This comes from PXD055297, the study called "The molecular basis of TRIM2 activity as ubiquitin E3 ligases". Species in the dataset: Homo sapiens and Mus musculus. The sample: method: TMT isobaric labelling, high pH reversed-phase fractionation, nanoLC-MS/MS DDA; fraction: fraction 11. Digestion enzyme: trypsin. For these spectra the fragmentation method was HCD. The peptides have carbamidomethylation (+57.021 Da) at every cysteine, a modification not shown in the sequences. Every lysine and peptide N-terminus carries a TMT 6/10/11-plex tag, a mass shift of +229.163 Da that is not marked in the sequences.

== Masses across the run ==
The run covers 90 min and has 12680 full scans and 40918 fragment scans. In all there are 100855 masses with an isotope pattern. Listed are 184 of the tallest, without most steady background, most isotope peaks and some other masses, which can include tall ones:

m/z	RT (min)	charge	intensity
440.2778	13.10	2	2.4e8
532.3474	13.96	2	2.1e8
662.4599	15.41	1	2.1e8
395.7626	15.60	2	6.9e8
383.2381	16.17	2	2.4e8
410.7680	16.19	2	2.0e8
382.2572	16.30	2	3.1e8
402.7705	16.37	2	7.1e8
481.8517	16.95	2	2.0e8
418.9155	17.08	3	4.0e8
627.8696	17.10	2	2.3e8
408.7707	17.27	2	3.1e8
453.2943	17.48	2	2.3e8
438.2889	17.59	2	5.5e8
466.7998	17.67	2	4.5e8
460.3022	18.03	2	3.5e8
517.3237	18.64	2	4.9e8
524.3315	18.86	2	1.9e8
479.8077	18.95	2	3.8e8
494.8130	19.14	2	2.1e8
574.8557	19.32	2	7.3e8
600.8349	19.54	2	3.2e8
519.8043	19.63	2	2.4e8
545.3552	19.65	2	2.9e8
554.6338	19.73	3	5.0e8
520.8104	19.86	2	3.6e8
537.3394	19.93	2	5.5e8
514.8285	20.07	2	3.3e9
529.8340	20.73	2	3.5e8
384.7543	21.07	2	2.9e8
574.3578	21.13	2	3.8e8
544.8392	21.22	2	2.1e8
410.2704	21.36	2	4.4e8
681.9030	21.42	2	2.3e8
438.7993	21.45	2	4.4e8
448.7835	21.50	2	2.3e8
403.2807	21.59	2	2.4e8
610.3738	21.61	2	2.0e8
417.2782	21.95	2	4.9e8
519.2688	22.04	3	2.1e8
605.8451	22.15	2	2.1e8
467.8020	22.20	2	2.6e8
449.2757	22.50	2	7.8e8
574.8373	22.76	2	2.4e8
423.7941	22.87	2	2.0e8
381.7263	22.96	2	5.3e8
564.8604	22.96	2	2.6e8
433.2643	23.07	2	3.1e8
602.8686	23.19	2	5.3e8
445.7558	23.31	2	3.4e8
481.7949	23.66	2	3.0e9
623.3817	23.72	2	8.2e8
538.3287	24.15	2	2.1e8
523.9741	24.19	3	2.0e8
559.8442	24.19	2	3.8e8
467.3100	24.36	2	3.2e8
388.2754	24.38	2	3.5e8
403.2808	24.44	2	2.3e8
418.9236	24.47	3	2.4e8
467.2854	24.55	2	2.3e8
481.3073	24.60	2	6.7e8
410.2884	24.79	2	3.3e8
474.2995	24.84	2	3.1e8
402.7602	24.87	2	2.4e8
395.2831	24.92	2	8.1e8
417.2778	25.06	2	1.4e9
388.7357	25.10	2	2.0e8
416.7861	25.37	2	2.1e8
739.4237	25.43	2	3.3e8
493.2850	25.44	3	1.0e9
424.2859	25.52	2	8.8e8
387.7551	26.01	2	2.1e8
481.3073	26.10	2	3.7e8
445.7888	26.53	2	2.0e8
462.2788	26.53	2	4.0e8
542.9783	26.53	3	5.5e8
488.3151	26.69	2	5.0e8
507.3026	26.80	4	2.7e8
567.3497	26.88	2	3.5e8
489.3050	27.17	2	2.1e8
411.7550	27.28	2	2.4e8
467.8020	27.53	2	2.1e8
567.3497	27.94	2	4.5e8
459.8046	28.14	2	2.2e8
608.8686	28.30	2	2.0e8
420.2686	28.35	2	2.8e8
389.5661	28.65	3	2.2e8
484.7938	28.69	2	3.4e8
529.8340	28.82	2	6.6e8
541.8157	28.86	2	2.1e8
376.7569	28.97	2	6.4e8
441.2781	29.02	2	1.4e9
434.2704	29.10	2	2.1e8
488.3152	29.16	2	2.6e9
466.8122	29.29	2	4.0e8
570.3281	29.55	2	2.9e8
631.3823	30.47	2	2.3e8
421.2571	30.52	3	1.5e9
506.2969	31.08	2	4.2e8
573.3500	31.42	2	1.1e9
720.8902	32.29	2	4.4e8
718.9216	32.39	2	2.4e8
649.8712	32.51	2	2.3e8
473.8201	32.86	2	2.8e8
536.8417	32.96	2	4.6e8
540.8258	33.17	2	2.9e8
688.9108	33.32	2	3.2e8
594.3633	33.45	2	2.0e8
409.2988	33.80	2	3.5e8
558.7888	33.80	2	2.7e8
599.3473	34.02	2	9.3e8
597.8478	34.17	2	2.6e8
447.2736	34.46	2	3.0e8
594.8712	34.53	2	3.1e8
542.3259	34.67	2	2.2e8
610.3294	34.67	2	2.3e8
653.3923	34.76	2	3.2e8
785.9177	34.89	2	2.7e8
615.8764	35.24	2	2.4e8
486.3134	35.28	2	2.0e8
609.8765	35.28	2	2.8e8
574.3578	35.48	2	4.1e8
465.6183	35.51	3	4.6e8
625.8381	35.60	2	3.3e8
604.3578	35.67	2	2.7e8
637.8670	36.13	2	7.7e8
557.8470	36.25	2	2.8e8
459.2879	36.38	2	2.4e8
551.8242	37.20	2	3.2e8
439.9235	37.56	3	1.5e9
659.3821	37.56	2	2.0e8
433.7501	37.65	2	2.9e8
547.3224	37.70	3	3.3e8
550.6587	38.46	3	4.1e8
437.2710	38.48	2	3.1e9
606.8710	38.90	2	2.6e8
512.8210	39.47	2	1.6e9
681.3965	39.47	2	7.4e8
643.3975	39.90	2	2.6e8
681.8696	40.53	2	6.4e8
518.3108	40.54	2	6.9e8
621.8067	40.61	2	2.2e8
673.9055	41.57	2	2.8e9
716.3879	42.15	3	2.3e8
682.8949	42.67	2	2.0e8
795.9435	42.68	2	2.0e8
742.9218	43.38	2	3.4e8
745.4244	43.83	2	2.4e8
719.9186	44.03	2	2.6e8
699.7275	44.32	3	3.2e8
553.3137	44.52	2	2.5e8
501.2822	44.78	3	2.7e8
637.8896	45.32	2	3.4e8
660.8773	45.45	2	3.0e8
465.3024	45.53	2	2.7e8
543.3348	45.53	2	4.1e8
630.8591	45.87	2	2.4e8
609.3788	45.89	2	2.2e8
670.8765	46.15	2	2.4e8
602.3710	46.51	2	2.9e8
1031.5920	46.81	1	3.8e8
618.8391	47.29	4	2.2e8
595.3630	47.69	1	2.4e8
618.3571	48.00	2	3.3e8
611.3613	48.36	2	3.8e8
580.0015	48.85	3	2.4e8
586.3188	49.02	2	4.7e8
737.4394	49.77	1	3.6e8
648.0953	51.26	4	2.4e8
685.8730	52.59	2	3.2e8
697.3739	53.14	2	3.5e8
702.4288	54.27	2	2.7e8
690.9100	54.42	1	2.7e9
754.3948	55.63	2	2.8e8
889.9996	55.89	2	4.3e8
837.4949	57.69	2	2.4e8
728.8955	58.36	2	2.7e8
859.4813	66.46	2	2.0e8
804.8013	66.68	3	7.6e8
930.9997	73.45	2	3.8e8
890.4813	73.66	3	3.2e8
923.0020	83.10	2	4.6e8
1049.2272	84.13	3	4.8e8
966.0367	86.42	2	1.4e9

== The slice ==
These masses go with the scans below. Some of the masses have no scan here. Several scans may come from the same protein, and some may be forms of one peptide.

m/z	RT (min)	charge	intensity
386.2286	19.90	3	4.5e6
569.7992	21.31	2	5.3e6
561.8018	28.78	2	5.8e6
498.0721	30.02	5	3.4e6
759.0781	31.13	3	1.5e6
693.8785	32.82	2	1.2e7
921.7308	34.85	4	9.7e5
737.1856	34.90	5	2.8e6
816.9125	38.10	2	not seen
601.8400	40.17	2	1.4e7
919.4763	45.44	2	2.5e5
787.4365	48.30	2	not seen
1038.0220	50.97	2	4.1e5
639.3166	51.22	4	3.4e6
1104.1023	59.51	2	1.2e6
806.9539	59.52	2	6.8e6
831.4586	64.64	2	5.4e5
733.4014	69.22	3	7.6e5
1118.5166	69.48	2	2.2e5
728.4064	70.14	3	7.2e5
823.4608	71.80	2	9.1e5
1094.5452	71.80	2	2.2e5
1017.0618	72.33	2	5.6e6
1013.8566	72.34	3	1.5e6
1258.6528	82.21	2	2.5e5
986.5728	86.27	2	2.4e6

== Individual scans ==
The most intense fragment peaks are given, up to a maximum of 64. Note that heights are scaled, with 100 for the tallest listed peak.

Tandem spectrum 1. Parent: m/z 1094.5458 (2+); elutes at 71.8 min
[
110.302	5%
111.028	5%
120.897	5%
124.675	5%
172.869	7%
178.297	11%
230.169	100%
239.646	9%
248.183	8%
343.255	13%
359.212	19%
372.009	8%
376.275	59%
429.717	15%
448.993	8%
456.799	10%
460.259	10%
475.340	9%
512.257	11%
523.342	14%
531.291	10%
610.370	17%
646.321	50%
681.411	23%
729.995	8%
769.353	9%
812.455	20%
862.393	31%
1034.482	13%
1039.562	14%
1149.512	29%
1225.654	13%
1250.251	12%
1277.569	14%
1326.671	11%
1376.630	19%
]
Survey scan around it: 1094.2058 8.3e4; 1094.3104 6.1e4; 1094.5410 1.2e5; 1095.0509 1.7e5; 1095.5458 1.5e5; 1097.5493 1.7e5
Proposed peptide: ETADTDTADQVMASFK - 99%
Peak identities:
- 230.17: cleaved tag
- 359.21: b1
- 376.28: y1
- 460.26: b2
- 523.34: y2
- 531.29: b3
- 610.37: y3
- 646.32: b4
- 681.41: y4
- 812.46: y5
- 862.39: b6
- 1034.48: b8
- 1039.56: y7
- 1149.51: b9
- 1225.65: y9
- 1277.57: b10
- 1326.67: y10
- 1376.63: b11

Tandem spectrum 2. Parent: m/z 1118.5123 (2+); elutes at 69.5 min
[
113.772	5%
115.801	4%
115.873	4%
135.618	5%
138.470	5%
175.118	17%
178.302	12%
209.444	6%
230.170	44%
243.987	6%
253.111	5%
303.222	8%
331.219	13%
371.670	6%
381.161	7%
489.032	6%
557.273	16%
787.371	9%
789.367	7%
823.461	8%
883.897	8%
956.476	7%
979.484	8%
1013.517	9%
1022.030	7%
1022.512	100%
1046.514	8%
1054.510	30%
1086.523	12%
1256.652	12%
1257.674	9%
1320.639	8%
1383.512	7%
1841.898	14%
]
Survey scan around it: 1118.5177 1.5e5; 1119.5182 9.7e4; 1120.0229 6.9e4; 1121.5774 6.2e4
Proposed peptide: none found

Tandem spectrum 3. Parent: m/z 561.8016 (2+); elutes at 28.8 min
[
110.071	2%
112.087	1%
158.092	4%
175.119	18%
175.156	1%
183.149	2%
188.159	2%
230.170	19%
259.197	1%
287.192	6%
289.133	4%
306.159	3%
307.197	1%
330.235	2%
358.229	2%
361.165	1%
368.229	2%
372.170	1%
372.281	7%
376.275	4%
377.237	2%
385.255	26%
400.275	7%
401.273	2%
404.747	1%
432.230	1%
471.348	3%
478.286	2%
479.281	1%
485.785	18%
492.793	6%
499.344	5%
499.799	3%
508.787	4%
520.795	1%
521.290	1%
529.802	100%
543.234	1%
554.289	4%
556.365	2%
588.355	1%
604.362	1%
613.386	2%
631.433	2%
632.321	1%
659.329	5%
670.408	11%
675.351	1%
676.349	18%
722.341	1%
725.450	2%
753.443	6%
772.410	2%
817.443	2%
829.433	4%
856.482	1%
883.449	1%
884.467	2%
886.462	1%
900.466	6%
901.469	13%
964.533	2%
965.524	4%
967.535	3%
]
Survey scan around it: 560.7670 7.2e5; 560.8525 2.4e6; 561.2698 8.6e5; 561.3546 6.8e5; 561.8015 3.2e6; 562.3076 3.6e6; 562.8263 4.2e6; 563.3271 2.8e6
Proposed peptide: GIVGGGM(+15.99)MR - 99%
Peak identities:
- 112.09: R-NH3 immonium
- 158.09: y1-NH3
- 175.12: y1
- 230.17: cleaved tag
- 259.20: a1
- 287.19: b1
- 289.13: y2-NH3
- 306.16: y2
- 372.28: a2
- 400.28: b2
- 471.35: a3
- 499.34: b3
- 529.80: parent-CH4SO(2+)
- 556.37: b4
- 613.39: b5
- 659.33: y7-CH4SO
- 670.41: b6
- 753.44: b7-CH4SO
- 772.41: y8-CH4SO
- 817.44: b7

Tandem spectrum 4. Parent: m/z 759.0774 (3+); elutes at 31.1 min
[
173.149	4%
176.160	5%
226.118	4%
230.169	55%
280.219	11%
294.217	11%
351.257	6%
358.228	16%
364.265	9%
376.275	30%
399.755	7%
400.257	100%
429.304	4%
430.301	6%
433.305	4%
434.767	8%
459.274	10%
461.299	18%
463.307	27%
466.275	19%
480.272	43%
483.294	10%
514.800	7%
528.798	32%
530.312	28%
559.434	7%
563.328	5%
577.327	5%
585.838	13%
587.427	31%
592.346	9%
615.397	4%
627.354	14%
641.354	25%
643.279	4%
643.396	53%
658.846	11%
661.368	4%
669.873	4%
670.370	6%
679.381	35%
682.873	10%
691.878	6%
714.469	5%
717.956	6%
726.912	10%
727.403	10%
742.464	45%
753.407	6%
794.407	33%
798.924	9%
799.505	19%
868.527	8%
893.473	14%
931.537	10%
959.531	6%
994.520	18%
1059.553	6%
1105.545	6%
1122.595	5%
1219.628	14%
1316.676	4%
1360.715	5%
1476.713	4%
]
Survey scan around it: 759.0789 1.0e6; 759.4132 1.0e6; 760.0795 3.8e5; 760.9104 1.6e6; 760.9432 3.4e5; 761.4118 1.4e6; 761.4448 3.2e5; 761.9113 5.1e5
Proposed peptide: KPDCPPQTVDSESK - 99%
Peak identities:
- 226.12: internal PQ
- 230.17: cleaved tag
- 294.22: b1(2+)
- 376.28: y1
- 400.26: b3(2+)
- 463.31: y2
- 480.27: b4(2+)
- 528.80: b5(2+)
- 559.43: a1
- 577.33: b6(2+)
- 587.43: b1
- 592.35: y3
- 641.35: b7(2+)
- 658.85: y10(2+)
- 661.37: y4-H2O
- 679.38: y4
- 682.87: b8-H2O(2+)
- 691.88: b8(2+)
- 753.41: parent-NH3(3+)
- 794.41: y5
- 798.92: b10(2+)
- 799.51: b3
- 893.47: y6
- 931.54: a4
- 959.53: b4
- 994.52: y7
- 1105.55: y8-NH3
- 1219.63: y9
- 1316.68: y10
- 1476.71: y11

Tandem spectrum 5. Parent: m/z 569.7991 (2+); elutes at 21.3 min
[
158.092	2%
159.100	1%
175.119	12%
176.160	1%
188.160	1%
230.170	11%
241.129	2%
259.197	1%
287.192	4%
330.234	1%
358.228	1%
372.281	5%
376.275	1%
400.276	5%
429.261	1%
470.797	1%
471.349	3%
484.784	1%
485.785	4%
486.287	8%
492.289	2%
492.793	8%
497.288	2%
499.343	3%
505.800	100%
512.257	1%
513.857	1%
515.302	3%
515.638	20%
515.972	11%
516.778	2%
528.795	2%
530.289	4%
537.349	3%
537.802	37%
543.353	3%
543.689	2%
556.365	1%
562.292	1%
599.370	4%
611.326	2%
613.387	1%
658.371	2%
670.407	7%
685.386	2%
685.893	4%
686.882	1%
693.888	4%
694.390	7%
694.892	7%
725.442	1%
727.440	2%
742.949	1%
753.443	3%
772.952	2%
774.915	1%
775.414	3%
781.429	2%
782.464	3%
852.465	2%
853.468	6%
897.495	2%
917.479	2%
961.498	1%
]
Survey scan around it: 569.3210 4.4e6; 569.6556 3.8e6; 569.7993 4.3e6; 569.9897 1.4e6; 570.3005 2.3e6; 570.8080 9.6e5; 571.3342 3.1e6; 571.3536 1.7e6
Relative to scan 3, the neutral mass is about 15.99 Da heavier. Recurring here: scan 3's b1, b2, b3, b4, b5, b6 and y1.
Proposed peptide: GIVGGGM(+15.99)M(+15.99)R - 90%
Peak identities:
- 158.09: y1-NH3
- 175.12: y1
- 230.17: cleaved tag
- 259.20: a1
- 287.19: b1
- 372.28: a2
- 400.28: b2
- 471.35: a3
- 499.34: b3
- 537.80: parent-CH4SO(2+)
- 556.37: b4
- 613.39: b5
- 670.41: b6
- 753.44: b7-CH4SO

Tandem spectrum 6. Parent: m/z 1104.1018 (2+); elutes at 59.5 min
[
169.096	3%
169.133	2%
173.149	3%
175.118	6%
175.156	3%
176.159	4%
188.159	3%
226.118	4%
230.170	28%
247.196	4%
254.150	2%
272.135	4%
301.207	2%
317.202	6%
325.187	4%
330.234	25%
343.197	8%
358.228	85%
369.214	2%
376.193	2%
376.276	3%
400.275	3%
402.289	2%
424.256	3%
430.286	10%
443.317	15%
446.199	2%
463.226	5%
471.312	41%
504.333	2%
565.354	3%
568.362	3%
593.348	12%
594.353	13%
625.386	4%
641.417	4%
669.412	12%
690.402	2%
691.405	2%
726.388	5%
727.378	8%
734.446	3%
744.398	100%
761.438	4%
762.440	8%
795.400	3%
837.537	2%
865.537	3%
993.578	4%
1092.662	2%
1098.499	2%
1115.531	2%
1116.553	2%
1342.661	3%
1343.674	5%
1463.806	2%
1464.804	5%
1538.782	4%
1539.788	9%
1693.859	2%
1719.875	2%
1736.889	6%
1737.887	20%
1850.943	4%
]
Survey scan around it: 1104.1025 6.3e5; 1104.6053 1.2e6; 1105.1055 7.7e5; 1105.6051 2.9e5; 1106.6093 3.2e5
Proposed peptide: QLPTPVGAVQQDPALSSNR - 99%
Peak identities:
- 169.10: internal PA
- 175.12: y1
- 230.17: cleaved tag
- 254.15: internal PVG
- 272.14: y2-NH3
- 325.19: internal PVGA
- 330.23: a1
- 358.23: b1
- 369.21: internal PALS
- 376.19: y3
- 424.26: internal PVGAV
- 443.32: a2
- 446.20: y4-NH3
- 463.23: y4
- 471.31: b2
- 568.36: b3
- 641.42: a4
- 669.41: b4
- 726.39: y7-H2O
- 727.38: y7-NH3
- 744.40: y7
- 837.54: a6
- 865.54: b6
- 993.58: b8
- 1092.66: b9
- 1098.50: y10-NH3
- 1115.53: y10
- 1342.66: y13
- 1343.67: y13 13C
- 1463.81: b12
- 1538.78: y15
- 1719.88: y17-NH3
- 1736.89: y17

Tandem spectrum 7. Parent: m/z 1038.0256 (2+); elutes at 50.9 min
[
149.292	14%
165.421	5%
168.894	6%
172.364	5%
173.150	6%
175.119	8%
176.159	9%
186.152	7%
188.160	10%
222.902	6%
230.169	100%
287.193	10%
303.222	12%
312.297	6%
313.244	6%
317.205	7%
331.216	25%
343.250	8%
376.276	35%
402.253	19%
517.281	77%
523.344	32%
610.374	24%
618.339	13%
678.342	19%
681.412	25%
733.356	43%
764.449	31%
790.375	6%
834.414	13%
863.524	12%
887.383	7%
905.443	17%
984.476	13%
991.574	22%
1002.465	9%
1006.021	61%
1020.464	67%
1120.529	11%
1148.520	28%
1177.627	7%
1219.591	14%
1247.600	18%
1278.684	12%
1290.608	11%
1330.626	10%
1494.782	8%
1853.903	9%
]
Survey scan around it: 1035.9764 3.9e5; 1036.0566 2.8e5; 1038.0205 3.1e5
Relative to scan 1, this peptide measures about 113.04 Da lighter. Shared peaks include that scan's y1, y2, y3 and y4.
Proposed peptide: TADTDTADQVM(+15.99)ASFK - 99%
Peak identities:
- 230.17: cleaved tag
- 303.22: a1
- 331.22: b1
- 376.28: y1
- 402.25: b2
- 517.28: b3
- 523.34: y2
- 610.37: y3
- 618.34: b4
- 681.41: y4
- 733.36: b5
- 764.45: y5-CH4SO
- 834.41: b6
- 905.44: b7
- 991.57: y7-CH4SO
- 1002.47: b8-H2O
- 1006.02: parent-CH4SO(2+)
- 1020.46: b8
- 1120.53: a9
- 1148.52: b9
- 1219.59: a10
- 1247.60: b10
- 1278.68: y10-CH4SO
- 1330.63: b11-CH4SO

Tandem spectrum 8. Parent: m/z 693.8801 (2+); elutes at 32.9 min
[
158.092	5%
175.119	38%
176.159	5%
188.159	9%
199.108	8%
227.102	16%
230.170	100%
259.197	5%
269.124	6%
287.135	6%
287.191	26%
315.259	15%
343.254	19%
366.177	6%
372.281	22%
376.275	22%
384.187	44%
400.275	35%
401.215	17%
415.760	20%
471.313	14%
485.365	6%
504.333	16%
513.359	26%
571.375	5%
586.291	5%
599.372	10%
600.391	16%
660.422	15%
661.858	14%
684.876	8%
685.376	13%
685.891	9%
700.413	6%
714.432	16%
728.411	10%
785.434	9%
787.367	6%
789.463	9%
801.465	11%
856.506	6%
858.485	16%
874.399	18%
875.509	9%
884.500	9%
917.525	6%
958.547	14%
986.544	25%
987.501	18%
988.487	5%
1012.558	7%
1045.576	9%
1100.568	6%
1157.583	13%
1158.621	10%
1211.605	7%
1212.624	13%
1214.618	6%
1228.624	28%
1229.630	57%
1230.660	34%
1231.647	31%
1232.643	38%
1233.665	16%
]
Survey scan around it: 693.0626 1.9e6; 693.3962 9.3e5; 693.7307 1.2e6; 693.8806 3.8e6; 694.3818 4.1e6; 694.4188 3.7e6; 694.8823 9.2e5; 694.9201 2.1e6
Proposed peptide: GLLSNSGQPER - 99%
Peak identities:
- 158.09: y1-NH3
- 175.12: y1
- 230.17: cleaved tag
- 259.20: a1
- 287.14: y2-NH3
- 287.19: b1
- 372.28: a2
- 384.19: y3-NH3
- 400.28: b2
- 401.22: y3
- 485.37: a3
- 513.36: b3
- 586.29: y5
- 600.39: b4
- 684.88: parent-H2O(2+)
- 685.38: parent-H2O(2+) 13C
- 714.43: b5
- 787.37: y7
- 801.47: b6
- 858.49: b7
- 874.40: y8
- 958.55: a8
- 986.54: b8
- 1100.57: y10

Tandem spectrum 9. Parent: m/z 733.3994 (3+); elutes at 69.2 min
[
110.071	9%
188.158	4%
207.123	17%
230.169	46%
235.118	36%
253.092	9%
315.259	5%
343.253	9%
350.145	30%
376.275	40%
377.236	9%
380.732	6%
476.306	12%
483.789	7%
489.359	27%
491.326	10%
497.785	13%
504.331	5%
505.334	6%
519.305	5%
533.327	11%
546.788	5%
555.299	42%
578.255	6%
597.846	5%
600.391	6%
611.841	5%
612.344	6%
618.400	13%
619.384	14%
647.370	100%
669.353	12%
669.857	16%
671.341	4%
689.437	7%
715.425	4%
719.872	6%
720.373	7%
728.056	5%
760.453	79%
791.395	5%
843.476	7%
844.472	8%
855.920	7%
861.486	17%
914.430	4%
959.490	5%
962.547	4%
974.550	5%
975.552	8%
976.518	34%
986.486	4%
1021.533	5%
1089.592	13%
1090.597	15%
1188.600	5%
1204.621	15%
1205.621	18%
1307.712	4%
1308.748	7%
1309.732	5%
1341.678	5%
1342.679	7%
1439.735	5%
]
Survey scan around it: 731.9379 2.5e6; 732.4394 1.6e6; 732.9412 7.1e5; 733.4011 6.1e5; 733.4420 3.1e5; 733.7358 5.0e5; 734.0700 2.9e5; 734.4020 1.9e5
Proposed peptide: FVGNLPHDIDENELK - 99%
Peak identities:
- 110.07: H immonium
- 207.12: internal PH-CO
- 230.17: cleaved tag
- 235.12: internal PH
- 253.09: internal HD
- 350.15: internal PHD
- 376.28: y1
- 377.24: b1
- 476.31: b2
- 489.36: y2
- 497.79: b7(2+)
- 505.33: a3
- 533.33: b3
- 546.79: b8-NH3(2+)
- 555.30: b8(2+)
- 578.26: internal PHDID
- 600.39: y3-H2O
- 611.84: b9(2+)
- 612.34: b9(2+) 13C
- 618.40: y3
- 647.37: b4
- 669.35: b10(2+)
- 669.86: b10(2+) 13C
- 671.34: y9(2+)
- 719.87: y10(2+)
- 720.37: y10(2+) 13C
- 760.45: b5
- 843.48: y5-H2O
- 861.49: y5
- 959.49: y6-NH3
- 976.52: y6
- 1089.59: y7
- 1090.60: y7 13C
- 1204.62: y8
- 1205.62: y8 13C
- 1341.68: y9
- 1342.68: y9 13C

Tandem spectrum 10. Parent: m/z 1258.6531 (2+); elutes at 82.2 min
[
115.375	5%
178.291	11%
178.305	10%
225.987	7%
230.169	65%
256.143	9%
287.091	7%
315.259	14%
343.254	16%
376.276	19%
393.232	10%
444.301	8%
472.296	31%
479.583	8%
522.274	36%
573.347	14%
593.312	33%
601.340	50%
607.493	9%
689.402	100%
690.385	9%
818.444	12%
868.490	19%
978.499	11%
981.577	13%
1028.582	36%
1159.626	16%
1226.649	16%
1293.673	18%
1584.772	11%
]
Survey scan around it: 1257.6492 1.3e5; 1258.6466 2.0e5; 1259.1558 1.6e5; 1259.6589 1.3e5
Proposed peptide: LEEPGLLNM(+15.99)DMPLEPSEK - 95%
Peak identities:
- 230.17: cleaved tag
- 315.26: a1
- 343.25: b1
- 376.28: y1
- 444.30: a2
- 472.30: b2
- 573.35: a3
- 601.34: b3
- 689.40: y4
- 818.44: y5
- 868.49: b6
- 981.58: b7
- 1028.58: y7
- 1159.63: y8
- 1226.65: parent-CH4SO(2+)

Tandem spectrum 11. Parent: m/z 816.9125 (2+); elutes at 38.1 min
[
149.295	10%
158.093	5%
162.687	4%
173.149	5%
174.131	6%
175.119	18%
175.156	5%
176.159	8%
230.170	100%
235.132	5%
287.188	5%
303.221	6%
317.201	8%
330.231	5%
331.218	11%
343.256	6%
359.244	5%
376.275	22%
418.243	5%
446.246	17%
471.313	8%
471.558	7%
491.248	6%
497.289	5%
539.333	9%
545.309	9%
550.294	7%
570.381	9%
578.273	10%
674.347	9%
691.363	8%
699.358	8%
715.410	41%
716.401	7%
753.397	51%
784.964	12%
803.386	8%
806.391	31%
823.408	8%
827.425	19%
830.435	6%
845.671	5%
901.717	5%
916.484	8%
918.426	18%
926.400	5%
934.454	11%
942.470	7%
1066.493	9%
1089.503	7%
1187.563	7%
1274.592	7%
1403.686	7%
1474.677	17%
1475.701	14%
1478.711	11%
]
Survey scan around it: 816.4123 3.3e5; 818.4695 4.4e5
Proposed peptide: TCSLDQCYK - 99%
Peak identities:
- 230.17: cleaved tag
- 303.22: a1
- 331.22: b1
- 359.24: y1-NH3
- 376.28: y1
- 491.25: b2
- 539.33: y2
- 550.29: a3
- 578.27: b3
- 691.36: b4
- 699.36: y3
- 806.39: b5
- 827.43: y4
- 934.45: b6
- 942.47: y5

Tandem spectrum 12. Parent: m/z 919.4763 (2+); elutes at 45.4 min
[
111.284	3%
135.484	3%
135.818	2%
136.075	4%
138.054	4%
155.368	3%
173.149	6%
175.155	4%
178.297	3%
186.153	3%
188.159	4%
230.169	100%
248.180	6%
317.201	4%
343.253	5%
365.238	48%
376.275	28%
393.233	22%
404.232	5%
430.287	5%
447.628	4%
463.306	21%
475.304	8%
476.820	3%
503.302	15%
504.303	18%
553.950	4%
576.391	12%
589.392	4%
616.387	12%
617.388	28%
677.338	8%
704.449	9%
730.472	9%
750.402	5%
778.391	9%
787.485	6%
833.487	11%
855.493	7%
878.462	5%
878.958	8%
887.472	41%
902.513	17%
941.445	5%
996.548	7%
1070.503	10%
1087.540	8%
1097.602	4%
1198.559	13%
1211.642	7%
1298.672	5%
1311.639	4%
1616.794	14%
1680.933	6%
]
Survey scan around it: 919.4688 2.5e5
Proposed peptide: YM(+15.99)SNTYEQLSK - 99%
Peak identities:
- 136.08: Y immonium
- 230.17: cleaved tag
- 365.24: a1
- 376.28: y1
- 393.23: b1
- 463.31: y2
- 576.39: y3
- 704.45: y4
- 778.39: b5-CH4SO
- 833.49: y5
- 887.47: parent-CH4SO(2+)
- 996.55: y6
- 1070.50: b7-CH4SO
- 1097.60: y7
- 1198.56: b8-CH4SO
- 1211.64: y8
- 1298.67: y9
- 1311.64: b9-CH4SO

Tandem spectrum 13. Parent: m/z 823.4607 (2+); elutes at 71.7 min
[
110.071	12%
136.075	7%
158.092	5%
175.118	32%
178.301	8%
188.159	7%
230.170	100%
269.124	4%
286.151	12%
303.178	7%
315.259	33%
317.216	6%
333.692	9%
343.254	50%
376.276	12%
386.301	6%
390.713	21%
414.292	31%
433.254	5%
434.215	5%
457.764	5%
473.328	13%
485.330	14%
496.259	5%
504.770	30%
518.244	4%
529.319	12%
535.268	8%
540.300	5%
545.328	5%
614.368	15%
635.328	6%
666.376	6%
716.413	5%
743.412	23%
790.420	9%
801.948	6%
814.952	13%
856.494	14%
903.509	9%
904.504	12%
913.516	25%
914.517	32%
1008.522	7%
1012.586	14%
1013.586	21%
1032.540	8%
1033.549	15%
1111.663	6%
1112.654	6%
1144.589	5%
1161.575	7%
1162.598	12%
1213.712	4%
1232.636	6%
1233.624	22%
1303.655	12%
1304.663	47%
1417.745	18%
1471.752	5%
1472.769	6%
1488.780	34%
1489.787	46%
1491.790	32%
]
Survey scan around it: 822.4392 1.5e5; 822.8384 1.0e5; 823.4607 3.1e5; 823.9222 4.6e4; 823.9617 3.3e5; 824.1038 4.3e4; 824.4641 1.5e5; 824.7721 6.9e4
Proposed peptide: LAAEELGVVTMQR - 99%
Peak identities:
- 158.09: y1-NH3
- 175.12: y1
- 230.17: cleaved tag
- 286.15: y2-NH3
- 303.18: y2
- 315.26: a1
- 343.25: b1
- 386.30: a2
- 414.29: b2
- 434.22: y3
- 485.33: b3
- 518.24: y4-NH3
- 535.27: y4
- 614.37: b4
- 743.41: b5
- 790.42: y7
- 814.95: parent-NH3(2+)
- 856.49: b6
- 903.51: y8
- 913.52: b7
- 1012.59: b8
- 1032.54: y9
- 1111.66: b9
- 1161.58: y10
- 1232.64: y11
- 1303.66: y12

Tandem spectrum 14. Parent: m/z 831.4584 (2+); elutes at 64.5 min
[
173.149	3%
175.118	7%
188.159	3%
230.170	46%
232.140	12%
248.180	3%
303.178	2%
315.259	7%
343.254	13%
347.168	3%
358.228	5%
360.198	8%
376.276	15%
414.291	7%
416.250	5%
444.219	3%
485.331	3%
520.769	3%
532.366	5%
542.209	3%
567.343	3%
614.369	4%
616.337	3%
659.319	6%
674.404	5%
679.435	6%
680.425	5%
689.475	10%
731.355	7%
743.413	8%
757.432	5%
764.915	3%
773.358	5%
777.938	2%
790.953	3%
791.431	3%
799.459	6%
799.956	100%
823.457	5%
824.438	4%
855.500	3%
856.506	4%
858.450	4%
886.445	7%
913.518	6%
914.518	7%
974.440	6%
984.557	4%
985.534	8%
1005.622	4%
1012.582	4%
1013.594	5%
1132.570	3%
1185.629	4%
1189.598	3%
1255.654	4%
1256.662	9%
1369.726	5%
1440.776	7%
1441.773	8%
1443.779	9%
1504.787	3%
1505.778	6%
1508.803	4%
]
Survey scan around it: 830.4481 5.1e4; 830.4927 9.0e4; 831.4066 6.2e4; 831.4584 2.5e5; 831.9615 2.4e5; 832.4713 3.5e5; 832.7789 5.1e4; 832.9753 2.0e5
Relative to scan 13, the neutral mass is about 16.00 Da heavier. The peaks in common include that scan's b3, b4, b5, b6, b7, b8, y1 and y2.
Proposed peptide: LAAEELGVVTM(+15.99)QR - 90%
Peak identities:
- 175.12: y1
- 230.17: cleaved tag
- 303.18: y2
- 315.26: a1
- 343.25: b1
- 414.29: b2
- 485.33: b3
- 614.37: b4
- 743.41: b5
- 799.46: parent-CH4SO(2+)
- 855.50: y8-CH4SO
- 856.51: b6
- 913.52: b7
- 914.52: b7 13C
- 1012.58: b8
- 1013.59: b8 13C

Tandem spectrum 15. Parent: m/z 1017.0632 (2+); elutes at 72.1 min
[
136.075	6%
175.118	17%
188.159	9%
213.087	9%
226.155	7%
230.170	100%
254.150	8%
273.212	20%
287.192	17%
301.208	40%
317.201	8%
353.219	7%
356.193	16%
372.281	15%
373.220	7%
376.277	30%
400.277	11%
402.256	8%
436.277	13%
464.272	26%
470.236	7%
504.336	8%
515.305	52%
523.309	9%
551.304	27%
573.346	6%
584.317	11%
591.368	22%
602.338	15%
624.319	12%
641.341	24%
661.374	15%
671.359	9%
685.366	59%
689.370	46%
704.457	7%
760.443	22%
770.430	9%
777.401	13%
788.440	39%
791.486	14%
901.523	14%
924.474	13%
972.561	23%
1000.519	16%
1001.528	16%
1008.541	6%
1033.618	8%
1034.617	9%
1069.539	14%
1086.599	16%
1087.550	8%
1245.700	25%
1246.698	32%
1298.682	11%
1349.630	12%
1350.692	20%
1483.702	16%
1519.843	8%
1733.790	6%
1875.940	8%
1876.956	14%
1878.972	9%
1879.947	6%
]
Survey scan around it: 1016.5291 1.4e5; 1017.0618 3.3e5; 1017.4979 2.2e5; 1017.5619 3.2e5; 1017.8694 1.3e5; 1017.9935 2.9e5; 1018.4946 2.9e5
Proposed peptide: GIDSSVPDIESLSQK - 99%
Peak identities:
- 230.17: cleaved tag
- 287.19: b1
- 372.28: a2
- 376.28: y1
- 400.28: b2
- 504.34: y2
- 515.31: b3
- 591.37: y3
- 602.34: b4
- 661.37: a5
- 671.36: b5-H2O
- 689.37: b5
- 704.46: y4
- 760.44: a6
- 770.43: b6-H2O
- 788.44: b6
- 791.49: y5
- 1000.52: b8
- 1001.53: b8 13C
- 1008.54: parent-NH3(2+)
- 1033.62: y7
- 1034.62: y7 13C
- 1245.70: y9
- 1246.70: y9 13C

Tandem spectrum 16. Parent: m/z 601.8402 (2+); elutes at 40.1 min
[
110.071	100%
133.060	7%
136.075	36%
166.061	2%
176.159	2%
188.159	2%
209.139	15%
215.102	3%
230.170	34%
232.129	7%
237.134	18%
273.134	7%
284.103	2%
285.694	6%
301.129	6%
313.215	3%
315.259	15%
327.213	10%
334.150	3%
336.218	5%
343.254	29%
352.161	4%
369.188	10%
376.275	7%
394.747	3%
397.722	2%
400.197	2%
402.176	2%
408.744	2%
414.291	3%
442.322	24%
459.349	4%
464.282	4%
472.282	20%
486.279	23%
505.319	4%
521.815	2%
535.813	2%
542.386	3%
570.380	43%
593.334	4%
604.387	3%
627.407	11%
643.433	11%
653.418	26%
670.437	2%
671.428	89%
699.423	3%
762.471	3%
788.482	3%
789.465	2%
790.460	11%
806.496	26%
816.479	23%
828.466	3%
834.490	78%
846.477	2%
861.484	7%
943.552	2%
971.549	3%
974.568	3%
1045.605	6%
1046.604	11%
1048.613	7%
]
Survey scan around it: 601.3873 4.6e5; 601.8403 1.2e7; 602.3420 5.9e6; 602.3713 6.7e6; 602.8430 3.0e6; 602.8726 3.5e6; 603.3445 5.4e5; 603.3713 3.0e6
Proposed peptide: IVQTYHVN - 99%
Peak identities:
- 110.07: H immonium
- 133.06: y1
- 136.08: Y immonium
- 209.14: internal HV-CO
- 215.10: y2-NH3
- 230.17: cleaved tag
- 232.13: y2
- 237.13: internal HV
- 273.13: internal YH-CO
- 301.13: internal YH
- 315.26: a1
- 343.25: b1
- 352.16: y3-NH3
- 369.19: y3
- 400.20: internal YHV
- 402.18: internal TYH
- 442.32: b2
- 486.28: b6(2+)
- 535.81: b7(2+)
- 542.39: a3
- 570.38: b3
- 643.43: a4
- 653.42: b4-H2O
- 671.43: b4
- 806.50: a5
- 816.48: b5-H2O
- 834.49: b5
- 943.55: a6
- 971.55: b6

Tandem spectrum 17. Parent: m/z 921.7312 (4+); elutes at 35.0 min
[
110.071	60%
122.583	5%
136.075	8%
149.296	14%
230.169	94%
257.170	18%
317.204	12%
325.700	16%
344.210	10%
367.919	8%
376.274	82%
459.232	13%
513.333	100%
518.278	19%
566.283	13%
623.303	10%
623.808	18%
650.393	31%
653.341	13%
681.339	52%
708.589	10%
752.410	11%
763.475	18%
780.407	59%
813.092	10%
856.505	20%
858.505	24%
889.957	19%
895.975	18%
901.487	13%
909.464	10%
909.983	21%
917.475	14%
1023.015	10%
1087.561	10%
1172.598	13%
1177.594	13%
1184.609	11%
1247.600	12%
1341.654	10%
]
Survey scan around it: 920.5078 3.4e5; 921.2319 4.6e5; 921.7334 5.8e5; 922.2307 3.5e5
Proposed peptide: NSSYVHGGVDASGKPQEAVYGQNDIHHK isolated at M+2 - 85%
Peak identities:
- 110.07: H immonium
- 136.08: Y immonium
- 230.17: cleaved tag
- 257.17: y2(2+)
- 325.70: y3(2+)
- 344.21: b1
- 376.27: y1
- 459.23: b6(2+)
- 513.33: y2
- 518.28: b3
- 623.30: b10(2+)
- 623.81: b10(2+) 13C
- 650.39: y3
- 653.34: a4
- 681.34: b4
- 752.41: a5
- 763.48: y4
- 780.41: b5
- 813.09: y18(3+)
- 917.48: b6

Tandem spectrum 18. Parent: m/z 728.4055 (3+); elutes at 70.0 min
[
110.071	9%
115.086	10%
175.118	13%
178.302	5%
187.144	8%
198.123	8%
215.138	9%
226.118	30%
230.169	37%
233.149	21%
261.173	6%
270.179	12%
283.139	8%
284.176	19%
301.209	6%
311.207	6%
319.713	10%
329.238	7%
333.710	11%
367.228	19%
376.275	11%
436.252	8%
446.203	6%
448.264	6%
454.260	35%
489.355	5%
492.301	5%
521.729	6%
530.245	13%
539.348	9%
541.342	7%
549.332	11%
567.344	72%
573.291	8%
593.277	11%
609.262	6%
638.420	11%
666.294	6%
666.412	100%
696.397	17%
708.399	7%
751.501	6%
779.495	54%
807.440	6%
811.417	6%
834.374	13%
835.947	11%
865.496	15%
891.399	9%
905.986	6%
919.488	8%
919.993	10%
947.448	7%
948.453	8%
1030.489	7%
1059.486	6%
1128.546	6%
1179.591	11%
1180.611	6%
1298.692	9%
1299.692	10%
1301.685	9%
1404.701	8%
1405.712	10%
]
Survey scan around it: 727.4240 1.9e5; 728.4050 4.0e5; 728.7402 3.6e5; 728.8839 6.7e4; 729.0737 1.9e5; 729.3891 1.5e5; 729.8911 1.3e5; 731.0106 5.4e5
Proposed peptide: HSLVLPQGGVEEHGPAITL - 99%
Peak identities:
- 110.07: H immonium
- 198.12: internal PQ-CO
- 215.14: y2-H2O
- 226.12: internal PQ
- 230.17: cleaved tag
- 233.15: y2
- 283.14: internal PQG
- 284.18: b3(2+)
- 333.71: b4(2+)
- 367.23: b1
- 436.25: b2-H2O
- 454.26: b2
- 539.35: a3
- 549.33: b3-H2O
- 567.34: b3
- 638.42: a4
- 666.41: b4
- 708.40: y7
- 751.50: a5
- 779.50: b5
- 919.49: b16(2+)
- 919.99: b16(2+) 13C
- 1179.59: y12
- 1404.70: y14
- 1405.71: y14 13C

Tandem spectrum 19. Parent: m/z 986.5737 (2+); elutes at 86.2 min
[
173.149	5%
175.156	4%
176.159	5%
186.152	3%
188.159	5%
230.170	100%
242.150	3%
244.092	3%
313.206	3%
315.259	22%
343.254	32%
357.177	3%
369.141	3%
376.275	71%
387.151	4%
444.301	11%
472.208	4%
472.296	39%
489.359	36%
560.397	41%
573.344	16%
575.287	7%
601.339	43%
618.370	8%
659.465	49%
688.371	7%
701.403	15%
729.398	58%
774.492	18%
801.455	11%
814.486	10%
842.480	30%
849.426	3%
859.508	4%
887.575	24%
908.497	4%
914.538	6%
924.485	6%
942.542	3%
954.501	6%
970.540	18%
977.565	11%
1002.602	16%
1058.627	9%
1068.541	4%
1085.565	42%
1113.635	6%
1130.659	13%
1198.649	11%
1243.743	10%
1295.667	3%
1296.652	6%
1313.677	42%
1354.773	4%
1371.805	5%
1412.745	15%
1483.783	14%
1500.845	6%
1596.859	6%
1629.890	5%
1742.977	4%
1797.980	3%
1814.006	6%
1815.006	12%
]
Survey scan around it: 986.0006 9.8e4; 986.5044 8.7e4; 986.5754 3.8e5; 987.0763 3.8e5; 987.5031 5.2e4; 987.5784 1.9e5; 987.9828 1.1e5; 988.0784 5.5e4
Proposed peptide: LEEQLQDLDVALK - 99%
Peak identities:
- 230.17: cleaved tag
- 242.15: internal QL
- 244.09: internal QD
- 315.26: a1
- 343.25: b1
- 357.18: internal LQD
- 369.14: internal EEQ-H2O
- 376.28: y1
- 387.15: internal EEQ
- 444.30: a2
- 472.30: b2
- 489.36: y2
- 560.40: y3
- 573.34: a3
- 601.34: b3
- 659.47: y4
- 701.40: a4
- 729.40: b4
- 774.49: y5
- 814.49: a5
- 842.48: b5
- 887.58: y6
- 942.54: a6
- 970.54: b6
- 977.57: parent-H2O(2+)
- 1002.60: y7
- 1068.54: b7-NH3
- 1085.57: b7
- 1113.64: y8-NH3
- 1130.66: y8
- 1198.65: b8
- 1243.74: y9
- 1295.67: b9-H2O
- 1296.65: b9-NH3
- 1313.68: b9
- 1354.77: y10-NH3
- 1371.81: y10
- 1412.75: b10
- 1483.78: b11
- 1500.85: y11
- 1596.86: b12
- 1629.89: y12

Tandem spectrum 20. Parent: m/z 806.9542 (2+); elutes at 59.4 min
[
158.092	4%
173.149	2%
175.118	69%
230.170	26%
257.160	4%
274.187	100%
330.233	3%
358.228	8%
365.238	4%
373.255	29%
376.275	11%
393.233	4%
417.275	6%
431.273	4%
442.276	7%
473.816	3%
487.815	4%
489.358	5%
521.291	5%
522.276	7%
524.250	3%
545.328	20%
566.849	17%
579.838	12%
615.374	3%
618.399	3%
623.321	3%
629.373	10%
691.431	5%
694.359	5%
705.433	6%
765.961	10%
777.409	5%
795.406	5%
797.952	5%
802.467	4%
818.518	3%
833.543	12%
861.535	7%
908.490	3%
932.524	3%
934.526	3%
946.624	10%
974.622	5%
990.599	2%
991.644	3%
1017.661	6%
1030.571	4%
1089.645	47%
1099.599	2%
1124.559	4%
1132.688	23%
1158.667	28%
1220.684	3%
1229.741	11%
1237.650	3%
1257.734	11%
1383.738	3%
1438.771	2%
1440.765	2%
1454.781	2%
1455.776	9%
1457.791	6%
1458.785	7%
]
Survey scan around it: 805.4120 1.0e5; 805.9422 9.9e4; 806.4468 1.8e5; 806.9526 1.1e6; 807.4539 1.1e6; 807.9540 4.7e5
Proposed peptide: YETATLSEIK - 90%
Peak identities:
- 230.17: cleaved tag
- 365.24: a1
- 376.28: y1
- 393.23: b1
- 489.36: y2
- 522.28: b2
- 618.40: y3
- 623.32: b3
- 694.36: b4
- 705.43: y4
- 795.41: b5
- 797.95: parent-H2O(2+)
- 818.52: y5
- 908.49: b6
- 990.60: y7
- 1124.56: b8
- 1220.68: y9
- 1237.65: b9

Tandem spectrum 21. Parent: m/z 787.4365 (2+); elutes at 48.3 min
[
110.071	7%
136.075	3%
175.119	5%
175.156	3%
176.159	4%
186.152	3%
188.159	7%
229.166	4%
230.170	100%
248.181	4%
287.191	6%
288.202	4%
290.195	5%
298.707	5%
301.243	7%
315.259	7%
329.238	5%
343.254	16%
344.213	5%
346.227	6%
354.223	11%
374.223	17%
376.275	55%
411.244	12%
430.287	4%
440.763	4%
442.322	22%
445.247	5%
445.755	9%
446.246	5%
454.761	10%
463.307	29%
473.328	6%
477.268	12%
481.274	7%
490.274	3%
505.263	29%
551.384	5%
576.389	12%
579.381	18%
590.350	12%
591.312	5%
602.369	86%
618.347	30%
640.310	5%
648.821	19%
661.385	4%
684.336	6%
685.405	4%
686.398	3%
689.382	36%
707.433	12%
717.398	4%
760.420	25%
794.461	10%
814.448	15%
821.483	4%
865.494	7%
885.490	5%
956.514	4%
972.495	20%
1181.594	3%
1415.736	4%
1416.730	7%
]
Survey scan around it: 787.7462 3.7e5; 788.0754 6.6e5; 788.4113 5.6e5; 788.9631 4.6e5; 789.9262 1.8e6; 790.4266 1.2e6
Proposed peptide: GSMIAAPDPEK - 99%
Peak identities:
- 230.17: cleaved tag
- 287.19: b1
- 346.23: a2
- 374.22: b2
- 376.28: y1
- 477.27: a3
- 505.26: b3
- 590.35: a4
- 602.37: y3
- 618.35: b4
- 661.39: a5
- 689.38: b5
- 717.40: y4
- 760.42: b6
- 814.45: y5
- 885.49: y6
- 956.51: y7
- 972.50: b8
Probable co-eluting peptide: LVHQNSASDDAEASMISK, charge 3, m/z 787.74; its peaks: b2 442.32, y2 463.31, y3 576.39, b3 579.38, y4 707.43, y5 794.46, b5 821.48, y6 865.49

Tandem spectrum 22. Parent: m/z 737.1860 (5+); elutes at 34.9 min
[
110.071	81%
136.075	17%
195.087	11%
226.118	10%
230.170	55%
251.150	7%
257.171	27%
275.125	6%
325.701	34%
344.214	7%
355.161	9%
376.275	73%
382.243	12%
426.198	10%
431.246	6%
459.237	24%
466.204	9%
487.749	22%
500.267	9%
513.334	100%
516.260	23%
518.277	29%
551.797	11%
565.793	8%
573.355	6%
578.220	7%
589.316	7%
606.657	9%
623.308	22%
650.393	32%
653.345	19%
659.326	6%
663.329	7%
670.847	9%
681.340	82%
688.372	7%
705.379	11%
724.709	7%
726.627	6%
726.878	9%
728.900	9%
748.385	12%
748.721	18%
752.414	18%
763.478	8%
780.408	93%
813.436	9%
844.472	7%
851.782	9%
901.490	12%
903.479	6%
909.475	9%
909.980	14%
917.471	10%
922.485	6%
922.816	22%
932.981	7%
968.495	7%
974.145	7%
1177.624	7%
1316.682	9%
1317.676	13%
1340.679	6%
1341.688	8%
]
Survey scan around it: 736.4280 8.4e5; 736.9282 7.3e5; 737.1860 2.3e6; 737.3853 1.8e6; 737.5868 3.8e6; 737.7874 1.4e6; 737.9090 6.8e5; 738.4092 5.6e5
Proposed peptide: NSSYVHGGVDASGKPQEAVYGQNDIHHK - 99%
Peak identities:
- 110.07: H immonium
- 136.08: Y immonium
- 195.09: internal HG
- 226.12: internal PQ
- 230.17: cleaved tag
- 251.15: internal IH
- 257.17: y2(2+)
- 275.13: internal HH
- 325.70: y3(2+)
- 344.21: b1
- 355.16: internal PQE
- 376.28: y1
- 382.24: y4(2+)
- 426.20: internal PQEA
- 431.25: b2
- 459.24: b6(2+)
- 487.75: b7(2+)
- 500.27: b3-H2O
- 513.33: y2
- 516.26: b8(2+)
- 518.28: b3
- 551.80: y7-H2O(2+)
- 565.79: b9(2+)
- 573.36: internal ASGK
- 589.32: y8(2+)
- 606.66: b14(3+)
- 623.31: b10(2+)
- 650.39: y3
- 653.35: a4
- 663.33: b4-H2O
- 670.85: y9(2+)
- 681.34: b4
- 724.71: b17(3+)
- 748.39: b18(3+)
- 748.72: b18(3+) 13C
- 752.41: a5
- 763.48: y4
- 780.41: b5
- 903.48: y21(3+)
- 909.48: b14(2+)
- 909.98: b14(2+) 13C
- 917.47: b6
- 922.49: y22(3+)
- 932.98: y14(2+)
- 1177.62: y8
- 1317.68: y20-NH3(2+)
- 1340.68: y9
- 1341.69: y9 13C

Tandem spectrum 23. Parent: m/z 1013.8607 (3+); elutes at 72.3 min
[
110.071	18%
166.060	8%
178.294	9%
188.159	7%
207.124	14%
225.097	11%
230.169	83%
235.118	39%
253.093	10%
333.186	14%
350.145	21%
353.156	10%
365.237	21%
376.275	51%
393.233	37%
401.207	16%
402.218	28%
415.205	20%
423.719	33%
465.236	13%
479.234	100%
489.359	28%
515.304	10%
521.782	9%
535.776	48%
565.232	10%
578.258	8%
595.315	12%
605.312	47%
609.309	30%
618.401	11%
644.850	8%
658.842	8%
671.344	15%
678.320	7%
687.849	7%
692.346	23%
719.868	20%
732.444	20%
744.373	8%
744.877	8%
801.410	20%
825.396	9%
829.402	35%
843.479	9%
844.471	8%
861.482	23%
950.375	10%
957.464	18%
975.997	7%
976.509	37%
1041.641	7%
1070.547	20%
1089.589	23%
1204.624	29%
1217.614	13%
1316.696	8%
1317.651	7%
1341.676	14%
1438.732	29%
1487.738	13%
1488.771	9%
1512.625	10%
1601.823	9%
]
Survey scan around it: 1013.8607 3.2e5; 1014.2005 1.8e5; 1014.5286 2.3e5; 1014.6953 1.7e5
Proposed peptide: YPDSHQLFVGNLPHDIDENELK isolated at M+1 - 98%
Peak identities:
- 110.07: H immonium
- 207.12: internal PH-CO
- 225.10: internal SH
- 230.17: cleaved tag
- 235.12: internal PH
- 253.09: internal HD
- 350.15: internal PHD
- 353.16: internal SHQ
- 365.24: a1
- 376.28: y1
- 393.23: b1
- 415.21: b5(2+)
- 479.23: b6(2+)
- 489.36: y2
- 535.78: b7(2+)
- 565.23: internal PDSHQ
- 578.26: internal PHDID
- 605.31: b3
- 609.31: b8(2+)
- 618.40: y3
- 658.84: b9(2+)
- 671.34: y9(2+)
- 678.32: internal PDSHQL
- 692.35: b4
- 719.87: y10(2+)
- 732.44: y4
- 744.37: b11(2+)
- 744.88: b11(2+) 13C
- 801.41: a5
- 829.40: b5
- 843.48: y5-H2O
- 861.48: y5
- 957.46: b6
- 976.51: y6
- 1070.55: b7
- 1089.59: y7
- 1204.62: y8
- 1217.61: b8
- 1341.68: y9
- 1438.73: y10
- 1487.74: b11

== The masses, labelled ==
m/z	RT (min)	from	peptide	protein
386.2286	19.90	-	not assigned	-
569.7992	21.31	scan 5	GIVGGGM(+15.99)M(+15.99)R	G3bp2
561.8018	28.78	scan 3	GIVGGGM(+15.99)MR	G3bp2
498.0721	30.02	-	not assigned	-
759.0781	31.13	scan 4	KPDCPPQTVDSESK	Rsf1
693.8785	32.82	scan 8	GLLSNSGQPER	G3bp2
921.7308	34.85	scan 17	NSSYVHGGVDASGKPQEAVYGQNDIHHK isolated at M+2	G3bp2
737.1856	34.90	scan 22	NSSYVHGGVDASGKPQEAVYGQNDIHHK	G3bp2
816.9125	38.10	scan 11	TCSLDQCYK	Cachd1
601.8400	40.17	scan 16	IVQTYHVN	Actn1
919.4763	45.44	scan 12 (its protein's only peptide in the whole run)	YM(+15.99)SNTYEQLSK	Usp4 (rests on one peptide)
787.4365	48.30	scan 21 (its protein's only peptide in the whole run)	GSMIAAPDPEK	Man2c1 (rests on one peptide)
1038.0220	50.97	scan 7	TADTDTADQVM(+15.99)ASFK	Actn1
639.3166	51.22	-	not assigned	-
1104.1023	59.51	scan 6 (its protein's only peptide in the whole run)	QLPTPVGAVQQDPALSSNR	Csnk1g3 (rests on one peptide)
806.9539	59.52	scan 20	YETATLSEIK	Actn1
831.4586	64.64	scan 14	LAAEELGVVTM(+15.99)QR	Cachd1
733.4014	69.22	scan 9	FVGNLPHDIDENELK	G3bp2
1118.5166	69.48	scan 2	not assigned	-
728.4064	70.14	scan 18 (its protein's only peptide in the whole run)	HSLVLPQGGVEEHGPAITL	Pard6g (rests on one peptide)
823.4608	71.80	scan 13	LAAEELGVVTMQR	Cachd1
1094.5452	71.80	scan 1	ETADTDTADQVMASFK	Actn1
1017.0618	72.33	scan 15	GIDSSVPDIESLSQK	Rsf1
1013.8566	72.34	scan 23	YPDSHQLFVGNLPHDIDENELK isolated at M+1	G3bp2
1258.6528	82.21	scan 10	LEEPGLLNM(+15.99)DMPLEPSEK	Rsf1
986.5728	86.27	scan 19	LEEQLQDLDVALK	Rsf1

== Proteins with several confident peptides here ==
- Scans 1, 7, 16 and 20: 4 peptides of Alpha-actinin-1 (Actn1, Q7TPR4). These scans cover residues 422-431, 578-585 and 819-834 of its 892 residues.
- Scans 3, 5, 8, 9, 17, 22 and 23: 5 peptides of Ras GTPase-activating protein-binding protein 2 (G3bp2, P97379). These scans cover residues 37-64, 96-106, 327-348 and 439-447 of its 482 residues.
- Scans 4, 10, 15 and 19: 4 peptides of Remodeling and spacing factor 1 (Rsf1, E9PWW9). These scans cover residues 516-530, 533-550, 748-761 and 950-962 of its 1441 residues.
- Scans 11, 13 and 14: 2 peptides of VWFA and cache domain-containing protein 1 (Cachd1, Q6PDJ1). These scans cover residues 69-81 and 289-297 of its 1288 residues.